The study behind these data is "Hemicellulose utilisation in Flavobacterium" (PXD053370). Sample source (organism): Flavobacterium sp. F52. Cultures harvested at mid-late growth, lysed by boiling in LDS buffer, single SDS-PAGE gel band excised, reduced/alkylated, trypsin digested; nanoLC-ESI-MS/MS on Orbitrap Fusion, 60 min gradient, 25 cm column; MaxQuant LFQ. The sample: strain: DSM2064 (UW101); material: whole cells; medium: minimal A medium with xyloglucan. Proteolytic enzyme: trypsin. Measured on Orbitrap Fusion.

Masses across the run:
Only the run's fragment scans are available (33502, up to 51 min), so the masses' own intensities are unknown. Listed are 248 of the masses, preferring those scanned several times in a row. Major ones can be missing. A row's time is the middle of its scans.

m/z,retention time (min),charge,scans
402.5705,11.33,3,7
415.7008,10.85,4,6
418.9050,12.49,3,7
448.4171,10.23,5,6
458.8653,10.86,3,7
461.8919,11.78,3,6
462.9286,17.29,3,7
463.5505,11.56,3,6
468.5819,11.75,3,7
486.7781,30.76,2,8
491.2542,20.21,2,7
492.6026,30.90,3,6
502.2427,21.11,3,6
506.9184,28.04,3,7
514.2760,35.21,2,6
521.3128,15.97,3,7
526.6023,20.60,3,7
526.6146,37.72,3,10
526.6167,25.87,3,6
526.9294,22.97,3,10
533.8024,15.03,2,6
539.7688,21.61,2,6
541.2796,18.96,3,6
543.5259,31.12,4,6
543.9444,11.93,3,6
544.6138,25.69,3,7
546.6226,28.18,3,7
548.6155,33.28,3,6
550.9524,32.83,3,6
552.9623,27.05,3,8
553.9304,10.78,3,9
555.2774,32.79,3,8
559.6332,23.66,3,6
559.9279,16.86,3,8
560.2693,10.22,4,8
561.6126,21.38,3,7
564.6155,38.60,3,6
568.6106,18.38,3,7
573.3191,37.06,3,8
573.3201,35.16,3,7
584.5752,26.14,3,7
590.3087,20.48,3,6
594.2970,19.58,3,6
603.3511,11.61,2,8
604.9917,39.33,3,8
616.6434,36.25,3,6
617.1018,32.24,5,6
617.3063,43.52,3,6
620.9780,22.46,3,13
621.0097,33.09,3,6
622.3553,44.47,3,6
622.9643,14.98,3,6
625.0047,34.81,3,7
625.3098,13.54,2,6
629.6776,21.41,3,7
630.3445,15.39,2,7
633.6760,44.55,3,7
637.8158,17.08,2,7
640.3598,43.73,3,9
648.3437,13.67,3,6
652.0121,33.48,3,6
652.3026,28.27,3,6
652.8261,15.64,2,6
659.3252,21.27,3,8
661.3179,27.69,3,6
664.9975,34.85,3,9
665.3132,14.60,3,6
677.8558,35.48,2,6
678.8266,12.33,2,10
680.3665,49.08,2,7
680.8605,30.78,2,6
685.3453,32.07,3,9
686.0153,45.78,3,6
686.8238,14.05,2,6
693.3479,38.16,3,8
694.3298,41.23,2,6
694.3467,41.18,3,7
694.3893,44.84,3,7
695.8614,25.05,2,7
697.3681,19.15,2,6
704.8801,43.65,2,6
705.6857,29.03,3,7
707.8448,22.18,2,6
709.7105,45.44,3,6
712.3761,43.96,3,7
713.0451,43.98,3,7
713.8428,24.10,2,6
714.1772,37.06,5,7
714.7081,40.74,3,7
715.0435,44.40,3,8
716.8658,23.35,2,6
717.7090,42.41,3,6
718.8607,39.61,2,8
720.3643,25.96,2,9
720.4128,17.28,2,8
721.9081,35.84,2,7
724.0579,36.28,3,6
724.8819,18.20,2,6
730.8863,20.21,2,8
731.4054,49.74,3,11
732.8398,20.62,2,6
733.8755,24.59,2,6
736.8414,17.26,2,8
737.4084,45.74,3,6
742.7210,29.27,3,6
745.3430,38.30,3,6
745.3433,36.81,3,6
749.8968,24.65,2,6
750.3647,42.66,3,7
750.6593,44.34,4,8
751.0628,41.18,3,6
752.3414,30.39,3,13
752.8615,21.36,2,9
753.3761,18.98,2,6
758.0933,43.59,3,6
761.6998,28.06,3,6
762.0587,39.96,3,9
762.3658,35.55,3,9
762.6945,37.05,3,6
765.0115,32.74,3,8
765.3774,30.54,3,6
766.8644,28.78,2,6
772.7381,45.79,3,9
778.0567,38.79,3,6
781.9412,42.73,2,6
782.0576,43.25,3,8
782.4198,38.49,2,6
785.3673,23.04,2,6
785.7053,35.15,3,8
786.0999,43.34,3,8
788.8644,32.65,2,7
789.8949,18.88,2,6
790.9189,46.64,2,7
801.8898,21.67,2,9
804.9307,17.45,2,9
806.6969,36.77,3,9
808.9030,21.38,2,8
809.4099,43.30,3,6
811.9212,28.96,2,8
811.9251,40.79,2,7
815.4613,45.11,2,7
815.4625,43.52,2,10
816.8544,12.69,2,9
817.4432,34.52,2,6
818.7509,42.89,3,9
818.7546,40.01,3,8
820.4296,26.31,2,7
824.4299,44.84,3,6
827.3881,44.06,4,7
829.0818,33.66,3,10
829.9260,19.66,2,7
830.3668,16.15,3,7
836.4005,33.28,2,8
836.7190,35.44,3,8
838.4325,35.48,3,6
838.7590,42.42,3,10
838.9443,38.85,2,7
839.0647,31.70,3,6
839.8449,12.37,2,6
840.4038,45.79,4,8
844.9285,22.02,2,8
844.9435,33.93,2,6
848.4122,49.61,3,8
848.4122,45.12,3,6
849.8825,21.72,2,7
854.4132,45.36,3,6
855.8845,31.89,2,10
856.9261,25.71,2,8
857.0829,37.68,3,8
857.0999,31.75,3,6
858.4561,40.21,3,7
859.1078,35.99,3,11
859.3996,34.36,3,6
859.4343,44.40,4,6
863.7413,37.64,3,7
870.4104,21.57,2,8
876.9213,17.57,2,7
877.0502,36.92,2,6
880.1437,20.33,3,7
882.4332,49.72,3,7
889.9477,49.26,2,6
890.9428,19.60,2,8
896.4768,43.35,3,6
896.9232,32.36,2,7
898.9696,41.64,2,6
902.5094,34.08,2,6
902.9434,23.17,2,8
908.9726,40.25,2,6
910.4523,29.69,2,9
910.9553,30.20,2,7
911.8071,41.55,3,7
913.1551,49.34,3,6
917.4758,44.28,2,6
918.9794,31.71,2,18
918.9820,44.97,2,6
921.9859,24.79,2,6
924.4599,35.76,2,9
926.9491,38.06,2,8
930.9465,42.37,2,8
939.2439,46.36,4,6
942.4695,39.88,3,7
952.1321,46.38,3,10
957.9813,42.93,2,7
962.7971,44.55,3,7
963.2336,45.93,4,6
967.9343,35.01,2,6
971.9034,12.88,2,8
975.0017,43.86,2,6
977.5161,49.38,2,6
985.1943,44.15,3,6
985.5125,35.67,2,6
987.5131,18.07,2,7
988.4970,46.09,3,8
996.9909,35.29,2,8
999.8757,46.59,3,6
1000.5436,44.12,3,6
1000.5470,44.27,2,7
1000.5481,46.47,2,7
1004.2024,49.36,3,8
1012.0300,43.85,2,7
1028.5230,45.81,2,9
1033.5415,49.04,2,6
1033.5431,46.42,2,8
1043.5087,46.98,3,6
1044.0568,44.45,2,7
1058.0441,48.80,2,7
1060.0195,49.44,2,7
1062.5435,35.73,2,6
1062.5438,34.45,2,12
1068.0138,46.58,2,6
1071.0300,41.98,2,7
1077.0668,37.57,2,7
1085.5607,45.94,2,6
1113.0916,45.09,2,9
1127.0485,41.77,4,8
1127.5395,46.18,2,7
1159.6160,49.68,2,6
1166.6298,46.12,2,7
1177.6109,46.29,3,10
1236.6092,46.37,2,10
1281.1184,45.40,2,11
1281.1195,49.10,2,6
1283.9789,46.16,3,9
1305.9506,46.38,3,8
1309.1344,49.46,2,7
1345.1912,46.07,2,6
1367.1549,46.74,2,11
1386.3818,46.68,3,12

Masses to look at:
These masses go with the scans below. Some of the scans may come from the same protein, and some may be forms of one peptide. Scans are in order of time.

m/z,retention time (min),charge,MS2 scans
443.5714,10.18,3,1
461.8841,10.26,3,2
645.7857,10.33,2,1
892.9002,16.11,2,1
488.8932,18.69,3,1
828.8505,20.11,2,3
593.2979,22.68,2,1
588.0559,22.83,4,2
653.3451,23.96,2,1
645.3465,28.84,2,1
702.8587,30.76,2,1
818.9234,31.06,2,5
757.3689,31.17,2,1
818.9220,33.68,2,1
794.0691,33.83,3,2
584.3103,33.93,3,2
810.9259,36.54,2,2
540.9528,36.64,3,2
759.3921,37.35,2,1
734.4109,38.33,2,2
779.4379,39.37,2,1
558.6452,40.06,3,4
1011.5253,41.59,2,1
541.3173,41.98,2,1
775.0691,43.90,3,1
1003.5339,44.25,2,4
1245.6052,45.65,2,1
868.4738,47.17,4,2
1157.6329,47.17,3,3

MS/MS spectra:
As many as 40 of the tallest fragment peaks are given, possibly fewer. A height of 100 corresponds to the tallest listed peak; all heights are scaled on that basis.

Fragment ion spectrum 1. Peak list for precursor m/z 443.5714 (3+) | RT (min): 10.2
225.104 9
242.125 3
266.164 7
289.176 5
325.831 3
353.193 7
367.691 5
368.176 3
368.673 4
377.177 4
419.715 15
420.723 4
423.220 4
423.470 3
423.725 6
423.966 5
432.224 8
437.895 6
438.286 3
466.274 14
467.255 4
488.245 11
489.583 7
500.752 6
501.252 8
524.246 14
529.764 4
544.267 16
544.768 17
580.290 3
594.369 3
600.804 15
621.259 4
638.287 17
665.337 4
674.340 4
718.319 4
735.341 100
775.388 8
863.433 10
Assigned peaks: 377.177 y3 +SDR; 524.246 y4 +F; 638.287 y5 +N; 735.341 y6 +P; 368.176 y6^2; 863.433 y7 +K; 432.224 y7^2; 500.752 y8^2 +H; 544.267 y9^2 +S; 600.804 y10^2 +I; 466.274 b4; 594.369 b5 +K; 621.259 y5-NH3; 718.319 y6-NH3; 423.220 y7-H2O^2; 289.176 b5-NH3^2; 437.895 p-NH3^3; 353.193 int(SHK); 544.768 y9^2 iso1
Match: KISHKPNFSDR
Match confidence: confident, 99%
Other contenders: n/a

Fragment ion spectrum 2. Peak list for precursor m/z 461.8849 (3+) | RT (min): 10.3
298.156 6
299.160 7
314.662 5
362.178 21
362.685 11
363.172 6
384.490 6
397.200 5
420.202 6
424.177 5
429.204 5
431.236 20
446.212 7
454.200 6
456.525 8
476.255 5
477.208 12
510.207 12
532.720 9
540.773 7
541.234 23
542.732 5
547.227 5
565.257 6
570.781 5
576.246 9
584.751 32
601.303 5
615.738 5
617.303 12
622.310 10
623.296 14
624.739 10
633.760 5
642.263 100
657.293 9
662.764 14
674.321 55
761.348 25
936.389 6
Assigned peaks: 431.236 y3 +QQR; 617.303 y5 +GE; 674.321 y6 +G; 761.348 y7 +S; 510.207 b4; 623.296 b5 +L; 477.208 b9^2; 541.234 b10^2 +Q; 657.293 y6-NH3; 429.204 y8-NH3^2; 446.212 b4-CH4SO; 936.389 b9-NH3; 532.720 b10-NH3^2
Match: M[Oxidation]PHQLSGGEQQR
Match confidence: confident, 99%
Other contenders: n/a

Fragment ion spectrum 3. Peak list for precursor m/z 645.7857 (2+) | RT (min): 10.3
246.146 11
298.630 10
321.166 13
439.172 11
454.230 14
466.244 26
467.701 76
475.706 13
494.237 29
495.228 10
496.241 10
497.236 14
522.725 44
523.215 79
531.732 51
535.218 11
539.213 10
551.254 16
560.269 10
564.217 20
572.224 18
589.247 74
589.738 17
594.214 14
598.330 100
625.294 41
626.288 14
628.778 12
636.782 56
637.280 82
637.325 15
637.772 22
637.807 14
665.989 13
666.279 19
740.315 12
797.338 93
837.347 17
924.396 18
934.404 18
Assigned peaks: none
Match: unidentified

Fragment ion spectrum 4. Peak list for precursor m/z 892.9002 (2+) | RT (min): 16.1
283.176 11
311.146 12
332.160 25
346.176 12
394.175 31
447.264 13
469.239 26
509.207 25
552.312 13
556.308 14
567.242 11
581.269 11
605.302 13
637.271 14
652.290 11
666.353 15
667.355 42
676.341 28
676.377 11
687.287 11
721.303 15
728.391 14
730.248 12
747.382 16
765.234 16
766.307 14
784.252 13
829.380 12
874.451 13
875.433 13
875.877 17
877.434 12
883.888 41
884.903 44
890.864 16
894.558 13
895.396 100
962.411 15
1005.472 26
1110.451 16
Assigned peaks: 394.175 y3 +C[Carbamidomethyl]SK; 509.207 y4 +D; 1110.451 y10; 721.303 y13^2 +PYA; 874.451 b8; 1005.472 b9 +M; 883.888 p-H2O^2; 332.160 int(PYA)
Match: KNTPYAAQMAAEDC[Carbamidomethyl]SK
Match confidence: fairly confident, 90%
Other contenders: n/a

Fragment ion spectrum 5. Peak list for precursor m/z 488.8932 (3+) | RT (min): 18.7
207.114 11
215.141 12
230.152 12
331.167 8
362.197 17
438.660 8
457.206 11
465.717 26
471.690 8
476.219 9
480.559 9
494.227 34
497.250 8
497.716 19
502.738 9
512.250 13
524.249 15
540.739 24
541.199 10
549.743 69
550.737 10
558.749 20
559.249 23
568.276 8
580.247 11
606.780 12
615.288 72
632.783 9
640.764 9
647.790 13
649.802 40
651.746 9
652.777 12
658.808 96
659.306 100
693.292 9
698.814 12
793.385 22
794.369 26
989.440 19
Assigned peaks: 362.197 y4; 465.717 y9^2; 494.227 y10^2 +G; 558.749 y11^2 +E; 615.288 y12^2 +I; 658.808 y13^2 +S; 580.247 b11^2; 457.206 y9-NH3^2; 549.743 y11-H2O^2; 606.780 y12-NH3^2; 649.802 y13-H2O^2; 207.114 a2; 559.249 y11^2 iso1; 659.306 y13^2 iso1
Match: FSIEGHTDNTGSAK via the M+1 peak
Match confidence: fairly confident, 85%
Other contenders: n/a

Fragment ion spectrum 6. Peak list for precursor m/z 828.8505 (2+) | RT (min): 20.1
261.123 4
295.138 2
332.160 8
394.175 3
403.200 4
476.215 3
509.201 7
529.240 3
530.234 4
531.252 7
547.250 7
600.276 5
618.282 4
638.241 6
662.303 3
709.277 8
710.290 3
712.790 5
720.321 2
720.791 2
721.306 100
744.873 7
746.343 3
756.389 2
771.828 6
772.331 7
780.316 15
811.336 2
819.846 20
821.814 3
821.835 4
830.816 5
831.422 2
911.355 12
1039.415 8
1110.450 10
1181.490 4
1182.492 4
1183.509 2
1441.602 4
Relative to scan 4, this peptide measures about 128.10 Da lighter. Recurring here: that scan's y3, y4, y10 and y13^2. Moved by the same mass: scan 4's b8 to 746.343 (b7 here).
Assigned peaks: 394.175 y3 +C[Carbamidomethyl]SK; 509.201 y4 +D; 638.241 y5 +E; 709.277 y6 +A; 780.316 y7 +A; 911.355 y8 +M; 1039.415 y9 +Q; 1110.450 y10 +A; 1181.490 y11 +A; 1441.602 y13 +PY; 721.306 y13^2; 771.828 y14^2 +T; 476.215 b4; 547.250 b5 +A; 618.282 b6 +A; 746.343 b7 +Q; 712.790 y13-NH3^2; 295.138 b3-H2O; 529.240 b5-H2O; 600.276 b6-H2O; 819.846 p-H2O^2; 261.123 int(PY); 332.160 int(PYA); 531.252 int(PYAAQ); 772.331 y14^2 iso1; 1182.492 y11 iso1
Match: NTPYAAQMAAEDC[Carbamidomethyl]SK
Match confidence: confident, 99%
Other contenders: n/a

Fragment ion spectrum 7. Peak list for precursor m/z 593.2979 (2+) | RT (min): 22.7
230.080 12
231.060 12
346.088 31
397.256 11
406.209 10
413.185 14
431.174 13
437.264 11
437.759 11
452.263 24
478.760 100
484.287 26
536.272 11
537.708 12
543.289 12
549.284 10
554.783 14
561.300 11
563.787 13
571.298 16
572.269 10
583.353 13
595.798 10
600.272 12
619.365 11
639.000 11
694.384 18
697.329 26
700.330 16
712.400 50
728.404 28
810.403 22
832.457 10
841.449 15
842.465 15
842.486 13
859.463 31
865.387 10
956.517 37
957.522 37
Assigned peaks: 397.256 y3 +HIK; 484.287 y4 +S; 583.353 y5 +V; 712.400 y6 +E; 859.463 y7 +F; 956.517 y8 +P; 478.760 y8^2; 536.272 y9^2 +D; 230.080 b2 +ND; 694.384 y6-H2O; 841.449 y7-H2O; 697.329 int(PFEVSH); 957.522 y8 iso1
Match: NDPFEVSHIK
Match confidence: confident, 99%
Other contenders: n/a

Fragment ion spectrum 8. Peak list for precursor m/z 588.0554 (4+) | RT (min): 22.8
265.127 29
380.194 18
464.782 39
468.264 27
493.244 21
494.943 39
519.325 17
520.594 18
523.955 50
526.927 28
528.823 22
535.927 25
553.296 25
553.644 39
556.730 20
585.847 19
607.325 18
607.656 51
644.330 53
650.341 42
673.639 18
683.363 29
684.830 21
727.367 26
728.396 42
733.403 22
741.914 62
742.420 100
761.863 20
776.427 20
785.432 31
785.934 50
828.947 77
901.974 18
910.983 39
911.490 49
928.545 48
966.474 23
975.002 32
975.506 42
Assigned peaks: 468.264 y4; 928.545 y8; 464.782 y8^2; 528.823 y9^2 +K; 585.847 y10^2 +N; 741.914 y13^2 +PNT; 494.943 y13^3; 785.432 y14^2 +S; 523.955 y14^3; 828.947 y15^2 +S; 607.325 y16^3 +Y; 975.002 y17^2 +E; 650.341 y17^3; 683.363 y18^3 +V; 733.403 y13-NH3^2; 776.427 y14-H2O^2; 901.974 y16-NH3^2; 966.474 y17-NH3^2; 742.420 y13^2 iso1; 785.934 y14^2 iso1; 975.506 y17^2 iso1
Match: AVMVEYSSPNTNKPLHLGHVR
Match confidence: confident, 99%
Other contenders: n/a

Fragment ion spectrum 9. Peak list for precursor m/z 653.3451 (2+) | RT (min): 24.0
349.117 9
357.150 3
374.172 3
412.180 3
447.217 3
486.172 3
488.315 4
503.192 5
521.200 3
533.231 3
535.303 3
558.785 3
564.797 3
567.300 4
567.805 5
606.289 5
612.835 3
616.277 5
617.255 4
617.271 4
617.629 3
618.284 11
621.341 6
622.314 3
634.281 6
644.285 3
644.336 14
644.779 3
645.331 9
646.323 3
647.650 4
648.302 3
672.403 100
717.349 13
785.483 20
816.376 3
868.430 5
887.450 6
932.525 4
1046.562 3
Assigned peaks: 488.315 y4; 672.403 y6 +PS; 785.483 y7 +L; 932.525 y8 +M[Oxidation]; 1046.562 y9 +N; 567.300 y10^2 +S; 374.172 b4; 521.200 b5 +M[Oxidation]; 634.281 b6 +L; 535.303 y10-CH4SO^2; 558.785 y10-NH3^2; 503.192 b5-H2O; 616.277 b6-H2O; 617.255 b6-NH3; 606.289 a6; 621.341 p-CH4SO^2; 644.336 p-H2O^2; 349.117 int(SNM[Oxidation]); 567.805 y10^2 iso1
Match: TASNM[Oxidation]LPSTVIR
Match confidence: confident, 99%
Other contenders: n/a

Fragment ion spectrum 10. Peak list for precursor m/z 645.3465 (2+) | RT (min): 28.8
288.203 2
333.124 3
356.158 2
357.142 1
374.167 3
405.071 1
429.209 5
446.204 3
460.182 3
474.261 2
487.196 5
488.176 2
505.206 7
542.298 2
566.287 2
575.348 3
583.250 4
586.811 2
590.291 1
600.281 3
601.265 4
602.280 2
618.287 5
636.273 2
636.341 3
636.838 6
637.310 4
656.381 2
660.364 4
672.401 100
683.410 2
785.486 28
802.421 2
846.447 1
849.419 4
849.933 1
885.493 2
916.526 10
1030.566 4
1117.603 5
Compared with scan 9, the neutral mass is about 16.00 Da lighter. Recurring here: that scan's b4, y6 and y7. Shifted by that mass: that scan's b5 to 505.206, b6 to 618.287, y8 to 916.526, y9 to 1030.566.
Assigned peaks: 288.203 y2 +IR; 575.348 y5 +STV; 672.401 y6 +P; 785.486 y7 +L; 916.526 y8 +M; 1030.566 y9 +N; 1117.603 y10 +S; 374.167 b4; 505.206 b5 +M; 618.287 b6 +L; 356.158 b4-H2O; 357.142 b4-NH3; 487.196 b5-H2O; 488.176 b5-NH3; 600.281 b6-H2O; 601.265 b6-NH3; 590.291 a6; 636.341 p-H2O^2; 636.838 p-NH3^2; 333.124 int(SNM); 446.204 int(SNML)
Match: TASNMLPSTVIR
Match confidence: confident, 99%
Other contenders: n/a

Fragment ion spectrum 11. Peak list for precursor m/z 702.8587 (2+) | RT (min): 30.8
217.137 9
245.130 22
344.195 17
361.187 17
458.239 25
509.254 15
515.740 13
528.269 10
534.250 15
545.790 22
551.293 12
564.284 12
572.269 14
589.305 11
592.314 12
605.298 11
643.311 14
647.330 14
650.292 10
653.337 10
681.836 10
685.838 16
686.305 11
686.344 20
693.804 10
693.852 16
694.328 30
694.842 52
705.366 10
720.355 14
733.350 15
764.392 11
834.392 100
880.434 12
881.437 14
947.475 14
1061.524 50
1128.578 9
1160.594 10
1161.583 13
Assigned peaks: 534.250 y4; 605.298 y5 +A; 733.350 y6 +Q; 834.392 y7 +T; 947.475 y8 +I; 1061.524 y9 +N; 1160.594 y10 +V; 245.130 b2 +PF; 344.195 b3 +V; 458.239 b4 +N; 217.137 a2; 693.852 p-H2O^2; 361.187 int(FVN)
Match: PFVNITQAETER
Match confidence: confident, 99%
Other contenders: n/a

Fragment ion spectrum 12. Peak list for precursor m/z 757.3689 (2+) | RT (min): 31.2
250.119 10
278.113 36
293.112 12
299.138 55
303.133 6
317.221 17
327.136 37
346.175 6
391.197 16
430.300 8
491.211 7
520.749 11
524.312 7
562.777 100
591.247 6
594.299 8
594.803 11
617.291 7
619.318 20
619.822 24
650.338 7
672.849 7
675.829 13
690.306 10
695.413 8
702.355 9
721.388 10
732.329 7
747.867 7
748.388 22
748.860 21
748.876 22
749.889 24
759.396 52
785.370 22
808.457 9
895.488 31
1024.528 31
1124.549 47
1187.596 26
Assigned peaks: 317.221 y3 +LGK; 430.300 y4 +L; 808.457 y7 +NTY; 895.488 y8 +S; 1024.528 y9 +E; 1187.596 y10 +Y; 594.299 y10^2; 675.829 y11^2 +Y; 327.136 b2 +YY; 299.138 a2; 748.860 p-NH3^2; 594.803 y10^2 iso1
Match: YYYESNTYLLGK
Match confidence: fairly confident, 90%
Other contenders: n/a
Probable second peptide in the scan: NYLPELHAIEC[Carbamidomethyl]R, 2+, precursor 757.87. Ions: 278.113 b2; 391.197 b3; 617.291 b5; 785.370 y6; 1124.549 y9

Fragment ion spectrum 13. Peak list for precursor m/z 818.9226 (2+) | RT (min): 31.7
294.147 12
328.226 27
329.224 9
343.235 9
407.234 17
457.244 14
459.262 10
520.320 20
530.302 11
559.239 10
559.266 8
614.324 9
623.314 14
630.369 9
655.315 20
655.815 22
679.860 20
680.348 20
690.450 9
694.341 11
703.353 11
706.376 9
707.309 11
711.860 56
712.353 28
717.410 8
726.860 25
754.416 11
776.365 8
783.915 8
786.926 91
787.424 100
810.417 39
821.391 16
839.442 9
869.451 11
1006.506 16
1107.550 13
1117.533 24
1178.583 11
Assigned peaks: 294.147 y2 +M[Oxidation]K; 407.234 y3 +L; 520.320 y4 +L; 754.416 y6 +YA; 869.451 y7 +D; 1006.506 y8 +H; 1107.550 y9 +T; 1178.583 y10 +A; 655.315 y11^2 +M; 711.860 y12^2 +I; 328.226 b3 +TII; 459.262 b4 +M; 530.302 b5 +A; 1117.533 b10; 559.266 b10^2; 343.235 y3-CH4SO; 623.314 y11-CH4SO^2; 679.860 y12-CH4SO^2; 703.353 y12-NH3^2; 786.926 p-CH4SO^2; 810.417 p-NH3^2; 655.815 y11^2 iso1; 787.424 p-CH4SO^2 iso1
Match: TIIMATHDYALLM[Oxidation]K
Match confidence: fairly confident, 85%
Other contenders: TILMATHDYALLM[Oxidation]K, doubtful, 15%
These differ only by I and L, which have the same mass.

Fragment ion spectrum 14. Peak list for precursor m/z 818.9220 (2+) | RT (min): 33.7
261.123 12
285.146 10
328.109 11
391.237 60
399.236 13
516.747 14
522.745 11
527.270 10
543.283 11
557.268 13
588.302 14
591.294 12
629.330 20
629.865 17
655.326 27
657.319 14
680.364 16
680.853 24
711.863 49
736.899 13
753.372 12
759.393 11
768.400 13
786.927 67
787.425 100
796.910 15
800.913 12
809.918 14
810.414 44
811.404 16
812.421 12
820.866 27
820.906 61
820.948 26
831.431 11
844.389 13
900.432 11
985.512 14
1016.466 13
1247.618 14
Assigned peaks: 391.237 y3 +LMK; 655.326 y11^2; 711.863 y12^2 +I; 768.400 y13^2 +I; 680.364 b12^2; 261.123 y2-NH3; 759.393 y13-H2O^2; 629.330 b6-H2O; 522.745 b9-H2O^2; 786.927 p-CH4SO^2; 809.918 p-H2O^2; 810.414 p-NH3^2; 787.425 p-CH4SO^2 iso1
Match: TIIM[Oxidation]ATHDYALLMK
Match confidence: leaning, 75%
Other contenders: TILM[Oxidation]ATHDYALLMK, doubtful, 10%
These differ only by I and L, which have the same mass.

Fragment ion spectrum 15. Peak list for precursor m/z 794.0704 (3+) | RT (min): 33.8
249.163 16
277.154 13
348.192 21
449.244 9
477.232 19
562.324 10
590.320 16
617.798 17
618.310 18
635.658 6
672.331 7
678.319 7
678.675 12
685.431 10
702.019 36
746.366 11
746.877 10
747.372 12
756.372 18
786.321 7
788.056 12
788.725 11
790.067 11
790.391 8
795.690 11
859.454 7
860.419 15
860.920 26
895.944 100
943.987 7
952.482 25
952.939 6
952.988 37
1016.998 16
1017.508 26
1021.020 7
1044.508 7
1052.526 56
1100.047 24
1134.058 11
Assigned peaks: 859.454 y6; 617.798 y9^2 +PYD; 746.366 y11^2 +KE; 860.419 y13^2 +EV; 895.944 y14^2 +A; 952.482 y15^2 +I; 1016.998 y16^2 +E; 1052.526 y17^2 +A; 702.019 y17^3; 1134.058 y18^2 +Y; 756.372 y18^3; 277.154 b2 +LY; 348.192 b3 +A; 477.232 b4 +E; 590.320 b5 +I; 790.391 b7 +AE; 943.987 y15-NH3^2; 249.163 a2; 562.324 a5; 788.056 p-H2O^3; 860.920 y13^2 iso1; 952.988 y15^2 iso1; 1017.508 y16^2 iso1
Match: LYAEIAEVKEPYDRDNLWR
Match confidence: confident, 99%
Other contenders: n/a

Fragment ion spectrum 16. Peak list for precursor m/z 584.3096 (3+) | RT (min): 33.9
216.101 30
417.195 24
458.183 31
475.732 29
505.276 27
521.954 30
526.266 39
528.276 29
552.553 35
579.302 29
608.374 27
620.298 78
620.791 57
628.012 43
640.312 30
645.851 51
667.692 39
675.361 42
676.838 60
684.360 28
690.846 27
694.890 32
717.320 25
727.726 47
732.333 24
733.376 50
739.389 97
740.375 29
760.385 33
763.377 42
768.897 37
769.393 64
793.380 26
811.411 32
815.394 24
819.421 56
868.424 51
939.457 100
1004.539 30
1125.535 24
Assigned peaks: 526.266 y4; 640.312 y5 +N; 739.389 y6 +V; 868.424 y7 +E; 939.457 y8 +A; 1125.535 y9 +W; 620.298 y10^2 +N; 676.838 y11^2 +I; 733.376 y12^2 +I; 768.897 y13^2 +A; 819.421 y14^2 +T; 760.385 y13-NH3^2; 608.374 b6-H2O; 769.393 y13^2 iso1
Match: ITAIINWAEVNNQHK
Match confidence: confident, 99%
Other contenders: n/a

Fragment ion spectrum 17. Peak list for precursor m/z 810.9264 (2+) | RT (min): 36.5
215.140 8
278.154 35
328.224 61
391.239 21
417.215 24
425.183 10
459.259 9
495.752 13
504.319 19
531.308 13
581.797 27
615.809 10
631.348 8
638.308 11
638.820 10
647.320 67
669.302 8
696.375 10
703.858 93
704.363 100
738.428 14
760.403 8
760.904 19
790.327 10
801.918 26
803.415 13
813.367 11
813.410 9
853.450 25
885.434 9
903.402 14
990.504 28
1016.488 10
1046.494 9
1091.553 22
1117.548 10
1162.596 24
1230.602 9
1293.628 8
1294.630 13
Against scan 13, this peptide measures about 15.99 Da lighter. Recurring here: scan 13's b3, b4 and b10. Moved by the same mass: scan 13's y2 to 278.154, y3 to 391.239, y4 to 504.319, y6 to 738.428, y7 to 853.450.
Assigned peaks: 278.154 y2 +MK; 391.239 y3 +L; 504.319 y4 +L; 738.428 y6 +YA; 853.450 y7 +D; 990.504 y8 +H; 495.752 y8^2; 1091.553 y9 +T; 1162.596 y10 +A; 581.797 y10^2; 1293.628 y11 +M; 647.320 y11^2; 703.858 y12^2 +I; 760.403 y13^2 +I; 215.140 b2 +TI; 328.224 b3 +I; 459.259 b4 +M; 631.348 b6 +AT; 1046.494 b9 +HDY; 1117.548 b10 +A; 1230.602 b11 +L; 615.809 b11^2; 638.308 y11-H2O^2; 801.918 p-H2O^2; 417.215 int(IMAT); 704.363 y12^2 iso1
Match: TIIMATHDYALLMK
Match confidence: fairly confident, 85%
Other contenders: TILMATHDYALLMK, doubtful, 15%
These differ only by I and L, which have the same mass.

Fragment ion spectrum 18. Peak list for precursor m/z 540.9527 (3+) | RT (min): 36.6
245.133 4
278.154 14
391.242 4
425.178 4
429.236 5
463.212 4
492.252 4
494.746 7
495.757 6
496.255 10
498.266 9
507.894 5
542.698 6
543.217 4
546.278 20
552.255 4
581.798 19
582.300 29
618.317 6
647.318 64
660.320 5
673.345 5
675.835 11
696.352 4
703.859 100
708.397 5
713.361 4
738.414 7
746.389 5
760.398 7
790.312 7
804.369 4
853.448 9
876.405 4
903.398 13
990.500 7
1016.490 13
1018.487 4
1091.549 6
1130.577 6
Same neutral mass as scan 17, at another charge and at about the same time. Recurring here: that scan's y7, y8, y8^2, y9, y10^2, y11^2, y12^2 and y13^2.
Assigned peaks: 278.154 y2 +MK; 391.242 y3 +L; 738.414 y6 +YAL; 853.448 y7 +D; 990.500 y8 +H; 495.757 y8^2; 1091.549 y9 +T; 546.278 y9^2; 581.798 y10^2 +A; 647.318 y11^2 +M; 703.859 y12^2 +I; 760.398 y13^2 +I; 245.133 int(IM); 425.178 int(ATHD)
Match: TIIMATHDYALLMK
Match confidence: fairly confident, 85%
Other contenders: TILMATHDYALLMK, doubtful, 15%
These differ only by I and L, which have the same mass.

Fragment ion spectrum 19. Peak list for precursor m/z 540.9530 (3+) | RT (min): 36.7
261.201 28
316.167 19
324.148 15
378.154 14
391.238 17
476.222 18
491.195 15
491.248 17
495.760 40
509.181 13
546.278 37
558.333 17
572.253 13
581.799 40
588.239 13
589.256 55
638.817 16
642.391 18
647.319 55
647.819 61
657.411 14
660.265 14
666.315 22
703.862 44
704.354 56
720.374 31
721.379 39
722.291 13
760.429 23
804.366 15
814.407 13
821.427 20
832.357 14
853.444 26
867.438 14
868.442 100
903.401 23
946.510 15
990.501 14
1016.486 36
Same precursor as scan 18 and at about the same time. Recurring here: that scan's y3, y7, y8, y8^2, y9^2, y10^2, y11^2 and y12^2.
Assigned peaks: 391.238 y3 +LMK; 853.444 y7; 990.501 y8 +H; 495.760 y8^2; 546.278 y9^2 +T; 581.799 y10^2 +A; 647.319 y11^2 +M; 703.862 y12^2 +I; 558.333 y5-NH3; 638.817 y11-NH3^2; 316.167 int(IMA); 647.819 y11^2 iso1
Match: TIIMATHDYALLMK
Match confidence: fairly confident, 85%
Other contenders: TILMATHDYALLMK, doubtful, 15%
These differ only by I and L, which have the same mass.

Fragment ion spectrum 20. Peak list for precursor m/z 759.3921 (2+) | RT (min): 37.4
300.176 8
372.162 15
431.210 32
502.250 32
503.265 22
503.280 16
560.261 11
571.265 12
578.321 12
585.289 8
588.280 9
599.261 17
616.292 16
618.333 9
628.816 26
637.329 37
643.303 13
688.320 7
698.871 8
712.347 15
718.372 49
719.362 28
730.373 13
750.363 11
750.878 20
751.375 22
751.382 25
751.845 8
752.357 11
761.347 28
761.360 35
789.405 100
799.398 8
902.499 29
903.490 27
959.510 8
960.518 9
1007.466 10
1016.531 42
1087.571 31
Assigned peaks: 503.280 y4; 718.372 y6 +TN; 789.405 y7 +A; 902.499 y8 +L; 1016.531 y9 +N; 1087.571 y10 +A; 637.329 y11^2 +W; 431.210 b3 +MIW; 502.250 b4 +A; 616.292 b5 +N; 628.816 y11-NH3^2; 599.261 b5-NH3; 712.347 b6-NH3; 750.878 p-NH3^2; 751.375 p-NH3^2 iso1; 751.382 p-NH3^2 iso1
Match: MIWANLATNDIQK
Match confidence: confident, 99%
Other contenders: n/a

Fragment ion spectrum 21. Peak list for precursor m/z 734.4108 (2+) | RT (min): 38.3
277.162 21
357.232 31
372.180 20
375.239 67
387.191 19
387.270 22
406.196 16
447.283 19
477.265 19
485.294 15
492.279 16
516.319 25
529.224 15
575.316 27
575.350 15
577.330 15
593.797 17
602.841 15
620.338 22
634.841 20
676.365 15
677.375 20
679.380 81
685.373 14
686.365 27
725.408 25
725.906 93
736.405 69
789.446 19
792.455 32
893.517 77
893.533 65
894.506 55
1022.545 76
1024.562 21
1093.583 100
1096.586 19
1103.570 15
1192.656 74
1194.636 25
Assigned peaks: 387.270 y3 +IVR; 516.319 y4 +E; 679.380 y5 +Y; 792.455 y6 +I; 893.517 y7 +T; 1022.545 y8 +E; 1093.583 y9 +A; 1192.656 y10 +V; 375.239 b3 +KFV; 575.316 b5 +AE; 676.365 b6 +T; 789.446 b7 +I; 1194.636 b10 +YEI; 357.232 b3-H2O; 725.408 p-H2O^2; 725.906 p-NH3^2; 406.196 int(IYE)
Match: KFVAETIYEIVR
Match confidence: confident, 99%
Other contenders: n/a

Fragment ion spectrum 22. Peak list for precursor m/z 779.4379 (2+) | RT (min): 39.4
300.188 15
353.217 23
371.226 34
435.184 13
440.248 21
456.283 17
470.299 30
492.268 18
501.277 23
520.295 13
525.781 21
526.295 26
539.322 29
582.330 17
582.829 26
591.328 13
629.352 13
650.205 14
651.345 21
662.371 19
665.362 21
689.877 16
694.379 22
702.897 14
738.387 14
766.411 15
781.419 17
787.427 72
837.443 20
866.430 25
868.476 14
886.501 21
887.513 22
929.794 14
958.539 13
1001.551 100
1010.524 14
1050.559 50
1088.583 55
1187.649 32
Assigned peaks: 662.371 y6; 1001.551 y9 +PEL; 501.277 y9^2; 1088.583 y10 +S; 1187.649 y11 +V; 694.379 y13^2 +SI; 371.226 b4; 470.299 b5 +V; 492.268 y9-H2O^2; 353.217 b4-H2O; 539.322 b6-H2O
Match: AVSIVSPELTVDLSK
Match confidence: fairly confident, 90%
Other contenders: n/a
Probable second peptide in the scan: NTLAHLSEIALGGTAVGTGLNTPK, 3+, precursor 779.09. Ions: 787.427 y8; 866.430 b8; 886.501 y9; 1050.559 b10

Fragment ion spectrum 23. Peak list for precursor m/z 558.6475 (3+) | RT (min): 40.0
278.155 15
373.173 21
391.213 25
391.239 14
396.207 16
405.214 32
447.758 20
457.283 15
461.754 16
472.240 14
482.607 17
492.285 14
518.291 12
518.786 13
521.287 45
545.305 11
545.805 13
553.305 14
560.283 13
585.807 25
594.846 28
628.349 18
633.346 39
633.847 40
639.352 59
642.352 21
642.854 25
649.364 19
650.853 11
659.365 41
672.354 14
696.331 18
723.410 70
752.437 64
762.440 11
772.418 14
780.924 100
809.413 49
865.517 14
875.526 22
Assigned peaks: 278.155 y2 +MK; 391.239 y3 +I; 492.285 y4 +T; 639.352 y5 +F; 752.437 y6 +I; 865.517 y7 +I; 545.305 y9^2 +SH; 594.846 y10^2 +V; 659.365 y11^2 +E; 723.410 y12^2 +K; 482.607 y12^3; 780.924 y13^2 +D; 672.354 b6; 809.413 b7 +H; 405.214 b7^2; 461.754 b8^2 +I; 518.291 b9^2 +I; 642.352 b11^2 +FT; 650.853 y11-NH3^2; 772.418 y13-NH3^2; 396.207 b7-H2O^2; 633.346 b11-H2O^2; 633.847 b11-NH3^2; 373.173 int(DKE); 472.240 int(DKEV); 545.805 y9^2 iso1; 642.854 b11^2 iso1
Match: IDKEVSHIIFTIMK
Match confidence: confident, 99%
Other contenders: n/a

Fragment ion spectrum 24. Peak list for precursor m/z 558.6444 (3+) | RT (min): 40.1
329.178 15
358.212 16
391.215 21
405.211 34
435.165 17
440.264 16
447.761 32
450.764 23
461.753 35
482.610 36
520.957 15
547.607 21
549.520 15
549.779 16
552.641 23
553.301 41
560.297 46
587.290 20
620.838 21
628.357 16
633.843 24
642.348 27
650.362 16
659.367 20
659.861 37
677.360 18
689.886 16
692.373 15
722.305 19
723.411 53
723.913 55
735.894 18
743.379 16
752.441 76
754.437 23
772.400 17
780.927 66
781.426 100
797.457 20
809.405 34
Same precursor as scan 23 and at about the same time. Recurring here: that scan's b7^2, b8^2, b11^2, y6, y11^2, y12^2, y12^3 and y13^2.
Assigned peaks: 752.441 y6; 659.367 y11^2; 723.411 y12^2 +K; 482.610 y12^3; 780.927 y13^2 +D; 520.957 y13^3; 809.405 b7; 405.211 b7^2; 461.753 b8^2 +I; 642.348 b11^2 +IFT; 650.362 y11-H2O^2; 633.843 b11-NH3^2; 689.886 b12-H2O^2; 781.426 a7; 552.641 p-H2O^3; 723.913 y12^2 iso1
Match: IDKEVSHIIFTIMK
Match confidence: fairly confident, 90%
Other contenders: n/a

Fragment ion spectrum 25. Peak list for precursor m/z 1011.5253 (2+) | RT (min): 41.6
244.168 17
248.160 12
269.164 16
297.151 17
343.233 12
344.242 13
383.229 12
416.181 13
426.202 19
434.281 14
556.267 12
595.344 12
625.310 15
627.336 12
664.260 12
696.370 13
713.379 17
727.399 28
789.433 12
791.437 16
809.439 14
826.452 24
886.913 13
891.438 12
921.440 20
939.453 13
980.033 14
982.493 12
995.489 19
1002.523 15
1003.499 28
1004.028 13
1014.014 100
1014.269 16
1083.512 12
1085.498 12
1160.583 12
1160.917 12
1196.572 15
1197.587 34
Assigned peaks: 244.168 y2 +PK; 343.233 y3 +V; 1083.512 y9; 1196.572 y10 +L; 727.399 b7; 826.452 b8 +V; 595.344 b6-NH3; 809.439 b8-NH3; 1002.523 p-H2O^2
Match: IALNSIDVLYDSM[Oxidation]EVVPK
Match confidence: fairly confident, 90%
Other contenders: n/a

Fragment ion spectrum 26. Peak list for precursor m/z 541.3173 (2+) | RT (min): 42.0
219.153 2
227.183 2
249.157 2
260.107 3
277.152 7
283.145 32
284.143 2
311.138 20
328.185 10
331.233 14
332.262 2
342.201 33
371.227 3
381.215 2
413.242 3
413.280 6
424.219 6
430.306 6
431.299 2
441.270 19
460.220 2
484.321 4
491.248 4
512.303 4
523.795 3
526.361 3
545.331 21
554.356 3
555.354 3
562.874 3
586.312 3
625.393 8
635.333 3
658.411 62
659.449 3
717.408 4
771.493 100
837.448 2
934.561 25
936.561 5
Assigned peaks: 331.233 y3 +IAK; 430.306 y4 +V; 545.331 y5 +D; 658.411 y6 +I; 771.493 y7 +L; 934.561 y8 +Y; 311.138 b2 +FY; 424.219 b3 +L; 413.280 y4-NH3; 283.145 a2; 249.157 int(YL-CO); 277.152 int(YL); 328.185 int(IDV); 342.201 int(LID); 441.270 int(LIDV)
Match: FYLIDVIAK
Match confidence: confident, 99%
Other contenders: n/a

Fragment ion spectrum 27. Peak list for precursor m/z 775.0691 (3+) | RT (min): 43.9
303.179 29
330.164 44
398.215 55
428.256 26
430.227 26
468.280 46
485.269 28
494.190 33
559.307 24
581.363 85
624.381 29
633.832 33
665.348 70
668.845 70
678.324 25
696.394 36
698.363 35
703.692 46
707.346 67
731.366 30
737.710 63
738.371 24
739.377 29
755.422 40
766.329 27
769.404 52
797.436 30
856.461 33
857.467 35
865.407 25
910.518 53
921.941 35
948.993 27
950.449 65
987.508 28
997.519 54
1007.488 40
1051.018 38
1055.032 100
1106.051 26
Assigned peaks: 398.215 y4; 624.381 y6 +IL; 755.422 y7 +M; 856.461 y8 +T; 987.508 y9 +M; 707.346 y13^2; 948.993 y17^2; 997.519 y18^2 +P; 665.348 y18^3; 1055.032 y19^2 +D; 703.692 y19^3; 330.164 b3 +ITD; 797.436 b7; 910.518 b8 +I; 668.845 b12^2; 769.404 p-NH3^3; 468.280 int(PIEK); 581.363 int(PIEKI); 857.467 y8 iso1
Match: ITDPIEKIPEEAMTMILHGGK
Match confidence: confident, 99%
Other contenders: n/a

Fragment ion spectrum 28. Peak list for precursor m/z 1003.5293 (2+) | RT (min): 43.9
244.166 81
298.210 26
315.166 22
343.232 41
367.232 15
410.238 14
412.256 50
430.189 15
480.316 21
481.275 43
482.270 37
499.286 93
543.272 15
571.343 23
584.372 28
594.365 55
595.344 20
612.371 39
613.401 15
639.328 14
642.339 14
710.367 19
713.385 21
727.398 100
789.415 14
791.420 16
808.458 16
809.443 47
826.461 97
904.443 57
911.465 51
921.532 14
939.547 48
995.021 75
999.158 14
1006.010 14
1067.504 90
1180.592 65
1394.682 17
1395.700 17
Against scan 25, this peptide measures about 15.99 Da lighter. Shared peaks include scan 25's b7, b8, y2 and y3. Shifted by that mass: scan 25's y9 to 1067.504, y10 to 1180.592.
Assigned peaks: 244.166 y2 +PK; 343.232 y3 +V; 571.343 y5 +EV; 789.415 y7 +SM; 904.443 y8 +D; 1067.504 y9 +Y; 1180.592 y10 +L; 1394.682 y12 +DV; 911.465 y16^2; 298.210 b3 +IAL; 412.256 b4 +N; 499.286 b5 +S; 612.371 b6 +I; 727.398 b7 +D; 826.461 b8 +V; 939.547 b9 +L; 481.275 b5-H2O; 594.365 b6-H2O; 595.344 b6-NH3; 710.367 b7-NH3; 808.458 b8-H2O; 809.443 b8-NH3; 921.532 b9-H2O; 584.372 a6; 995.021 p-NH3^2; 315.166 int(LNS); 430.189 int(NSID)
Match: IALNSIDVLYDSMEVVPK
Match confidence: confident, 99%
Other contenders: n/a

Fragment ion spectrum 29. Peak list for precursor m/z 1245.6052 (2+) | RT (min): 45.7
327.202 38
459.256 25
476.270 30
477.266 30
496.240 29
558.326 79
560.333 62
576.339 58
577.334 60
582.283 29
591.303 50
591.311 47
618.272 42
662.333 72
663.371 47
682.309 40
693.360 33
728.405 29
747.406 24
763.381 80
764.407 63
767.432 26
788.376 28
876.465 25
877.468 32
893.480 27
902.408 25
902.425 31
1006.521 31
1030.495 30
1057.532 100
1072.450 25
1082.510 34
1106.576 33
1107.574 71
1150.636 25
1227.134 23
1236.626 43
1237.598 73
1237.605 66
Assigned peaks: 496.240 y4; 682.309 y6 +GE; 1072.450 y9 +FNE; 1082.510 y19^2; 327.202 b3 +NLV; 591.311 b5 +YT
Match: NLVYTTIDSLNAIFNEGEYADK
Match confidence: tentative, 60%
Other contenders: n/a
Probable second peptide in the scan: YIVTVSTGATGVADYLLTADDITK, 2+, precursor 1244.14. Ions: 476.270 y4; 576.339 b5; 662.333 y6; 663.371 b6; 763.381 y7; 876.465 y8

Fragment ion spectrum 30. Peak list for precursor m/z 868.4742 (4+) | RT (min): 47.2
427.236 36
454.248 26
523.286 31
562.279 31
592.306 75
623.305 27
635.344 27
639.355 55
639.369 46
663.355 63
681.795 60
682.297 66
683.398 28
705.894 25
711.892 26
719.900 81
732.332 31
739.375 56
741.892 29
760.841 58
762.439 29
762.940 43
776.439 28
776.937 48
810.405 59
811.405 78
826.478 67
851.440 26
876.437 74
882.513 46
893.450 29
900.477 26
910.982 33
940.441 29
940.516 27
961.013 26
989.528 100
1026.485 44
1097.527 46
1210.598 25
Assigned peaks: 592.306 y6; 739.375 y7 +F; 810.405 y8 +A; 1026.485 y10 +SE; 1097.527 y11 +A; 1210.598 y12 +L; 910.982 y18^2; 663.355 b13^2; 719.900 b14^2 +L; 776.439 b15^2 +L; 882.513 b17^2 +VL; 776.937 b15^2 iso1
Match: GILVSGIEDKNAQLLVLAINQALASEAFSTAGTR
Match confidence: fairly confident, 90%
Other contenders: n/a

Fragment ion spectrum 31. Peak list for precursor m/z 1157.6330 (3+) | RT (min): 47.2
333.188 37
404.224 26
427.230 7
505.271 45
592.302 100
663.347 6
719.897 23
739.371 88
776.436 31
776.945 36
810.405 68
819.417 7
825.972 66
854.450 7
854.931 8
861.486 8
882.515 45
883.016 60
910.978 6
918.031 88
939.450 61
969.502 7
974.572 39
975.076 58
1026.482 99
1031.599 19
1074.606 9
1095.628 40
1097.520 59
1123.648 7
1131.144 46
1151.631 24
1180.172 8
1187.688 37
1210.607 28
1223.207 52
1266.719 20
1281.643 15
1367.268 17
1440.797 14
Same neutral mass as scan 30, in a different charge state and at about the same time. Shared peaks include scan 30's b17^2, y6, y7, y8, y10, y11, y12 and y18^2.
Assigned peaks: 333.188 y3 +GTR; 404.224 y4 +A; 505.271 y5 +T; 592.302 y6 +S; 739.371 y7 +F; 810.405 y8 +A; 939.450 y9 +E; 1026.482 y10 +S; 1097.520 y11 +A; 1210.607 y12 +L; 1281.643 y13 +A; 910.978 y18^2; 663.347 b13^2; 719.897 b14^2 +L; 776.436 b15^2 +L; 825.972 b16^2 +V; 882.515 b17^2 +L; 918.031 b18^2 +A; 974.572 b19^2 +I; 1031.599 b20^2 +N; 1095.628 b21^2 +Q; 1131.144 b22^2 +A; 1187.688 b23^2 +L; 1223.207 b24^2 +A; 1266.719 b25^2 +S; 1151.631 p-H2O^3; 427.230 int(NAQL); 883.016 b17^2 iso1; 975.076 b19^2 iso1
Match: GILVSGIEDKNAQLLVLAINQALASEAFSTAGTR
Match confidence: confident, 99%
Other contenders: n/a

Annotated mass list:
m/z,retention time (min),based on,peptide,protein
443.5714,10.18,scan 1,KISHKPNFSDR,-
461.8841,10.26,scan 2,M[Oxidation]PHQLSGGEQQR,Cell division transport system ATP-binding protein (A0ABY0LKF8)
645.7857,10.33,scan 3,not assigned,-
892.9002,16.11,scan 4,KNTPYAAQMAAEDC[Carbamidomethyl]SK,rpsK
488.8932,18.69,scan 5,FSIEGHTDNTGSAK via the M+1 peak,-
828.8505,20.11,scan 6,NTPYAAQMAAEDC[Carbamidomethyl]SK,rpsK
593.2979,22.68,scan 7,NDPFEVSHIK,-
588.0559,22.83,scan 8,AVMVEYSSPNTNKPLHLGHVR,argS
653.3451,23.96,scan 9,TASNM[Oxidation]LPSTVIR,-
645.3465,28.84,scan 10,TASNMLPSTVIR,-
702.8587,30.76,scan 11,PFVNITQAETER,-
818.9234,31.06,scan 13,TIIMATHDYALLM[Oxidation]K,a variant or close relative of Cell division transport system ATP-binding protein (A0ABY0LKF8)
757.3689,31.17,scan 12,YYYESNTYLLGK,argS
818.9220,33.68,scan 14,TIIM[Oxidation]ATHDYALLMK (I or L uncertain),a variant or close relative of Cell division transport system ATP-binding protein (A0ABY0LKF8)
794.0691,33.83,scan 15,LYAEIAEVKEPYDRDNLWR,16S rRNA (Cytosine967-C5)-methyltransferase (A0ABY0LU03)
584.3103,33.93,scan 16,ITAIINWAEVNNQHK,-
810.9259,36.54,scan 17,TIIMATHDYALLMK,a variant or close relative of Cell division transport system ATP-binding protein (A0ABY0LKF8)
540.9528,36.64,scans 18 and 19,TIIMATHDYALLMK,a variant or close relative of Cell division transport system ATP-binding protein (A0ABY0LKF8)
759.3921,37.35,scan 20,MIWANLATNDIQK,-
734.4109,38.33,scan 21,KFVAETIYEIVR,16S rRNA (Cytosine967-C5)-methyltransferase (A0ABY0LU03)
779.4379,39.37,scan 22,AVSIVSPELTVDLSK,-
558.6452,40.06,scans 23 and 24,IDKEVSHIIFTIMK,-
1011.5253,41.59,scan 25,IALNSIDVLYDSM[Oxidation]EVVPK,-
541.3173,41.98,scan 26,FYLIDVIAK,rsmG
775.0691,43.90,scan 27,ITDPIEKIPEEAMTMILHGGK,-
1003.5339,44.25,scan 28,IALNSIDVLYDSMEVVPK,-
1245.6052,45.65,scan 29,NLVYTTIDSLNAIFNEGEYADK (uncertain),"16S rRNA (Cytosine967-C5)-methyltransferase (A0ABY0LU03), if the peptide is right"
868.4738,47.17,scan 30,GILVSGIEDKNAQLLVLAINQALASEAFSTAGTR,-
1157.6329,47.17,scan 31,GILVSGIEDKNAQLLVLAINQALASEAFSTAGTR,-

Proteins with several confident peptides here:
- Scans 2, 13, 14, 17, 18 and 19: 2 peptides of Cell division transport system ATP-binding protein (SAMN02927916_1665, A0ABY0LKF8, Flavobacterium anhuiense) or of its close relatives.
- Scans 4 and 6: 2 peptides of Small ribosomal subunit protein uS11 (rpsK, A0AA94JR53, Flavobacterium columnare). These scans cover residues 55-70 of its 127 residues.
- Scans 8 and 12: 2 peptides of Arginine--tRNA ligase (argS, A0AAC9D229, Flavobacterium anhuiense). These scans cover residues 115-135 and 275-286 of its 592 residues.
- Scans 15 and 21: 2 peptides of 16S rRNA (Cytosine967-C5)-methyltransferase (SAMN02927916_2773, A0ABY0LU03, Flavobacterium anhuiense). These scans cover residues 45-56 and 60-78 of its 404 residues. Scan 29 may belong here too.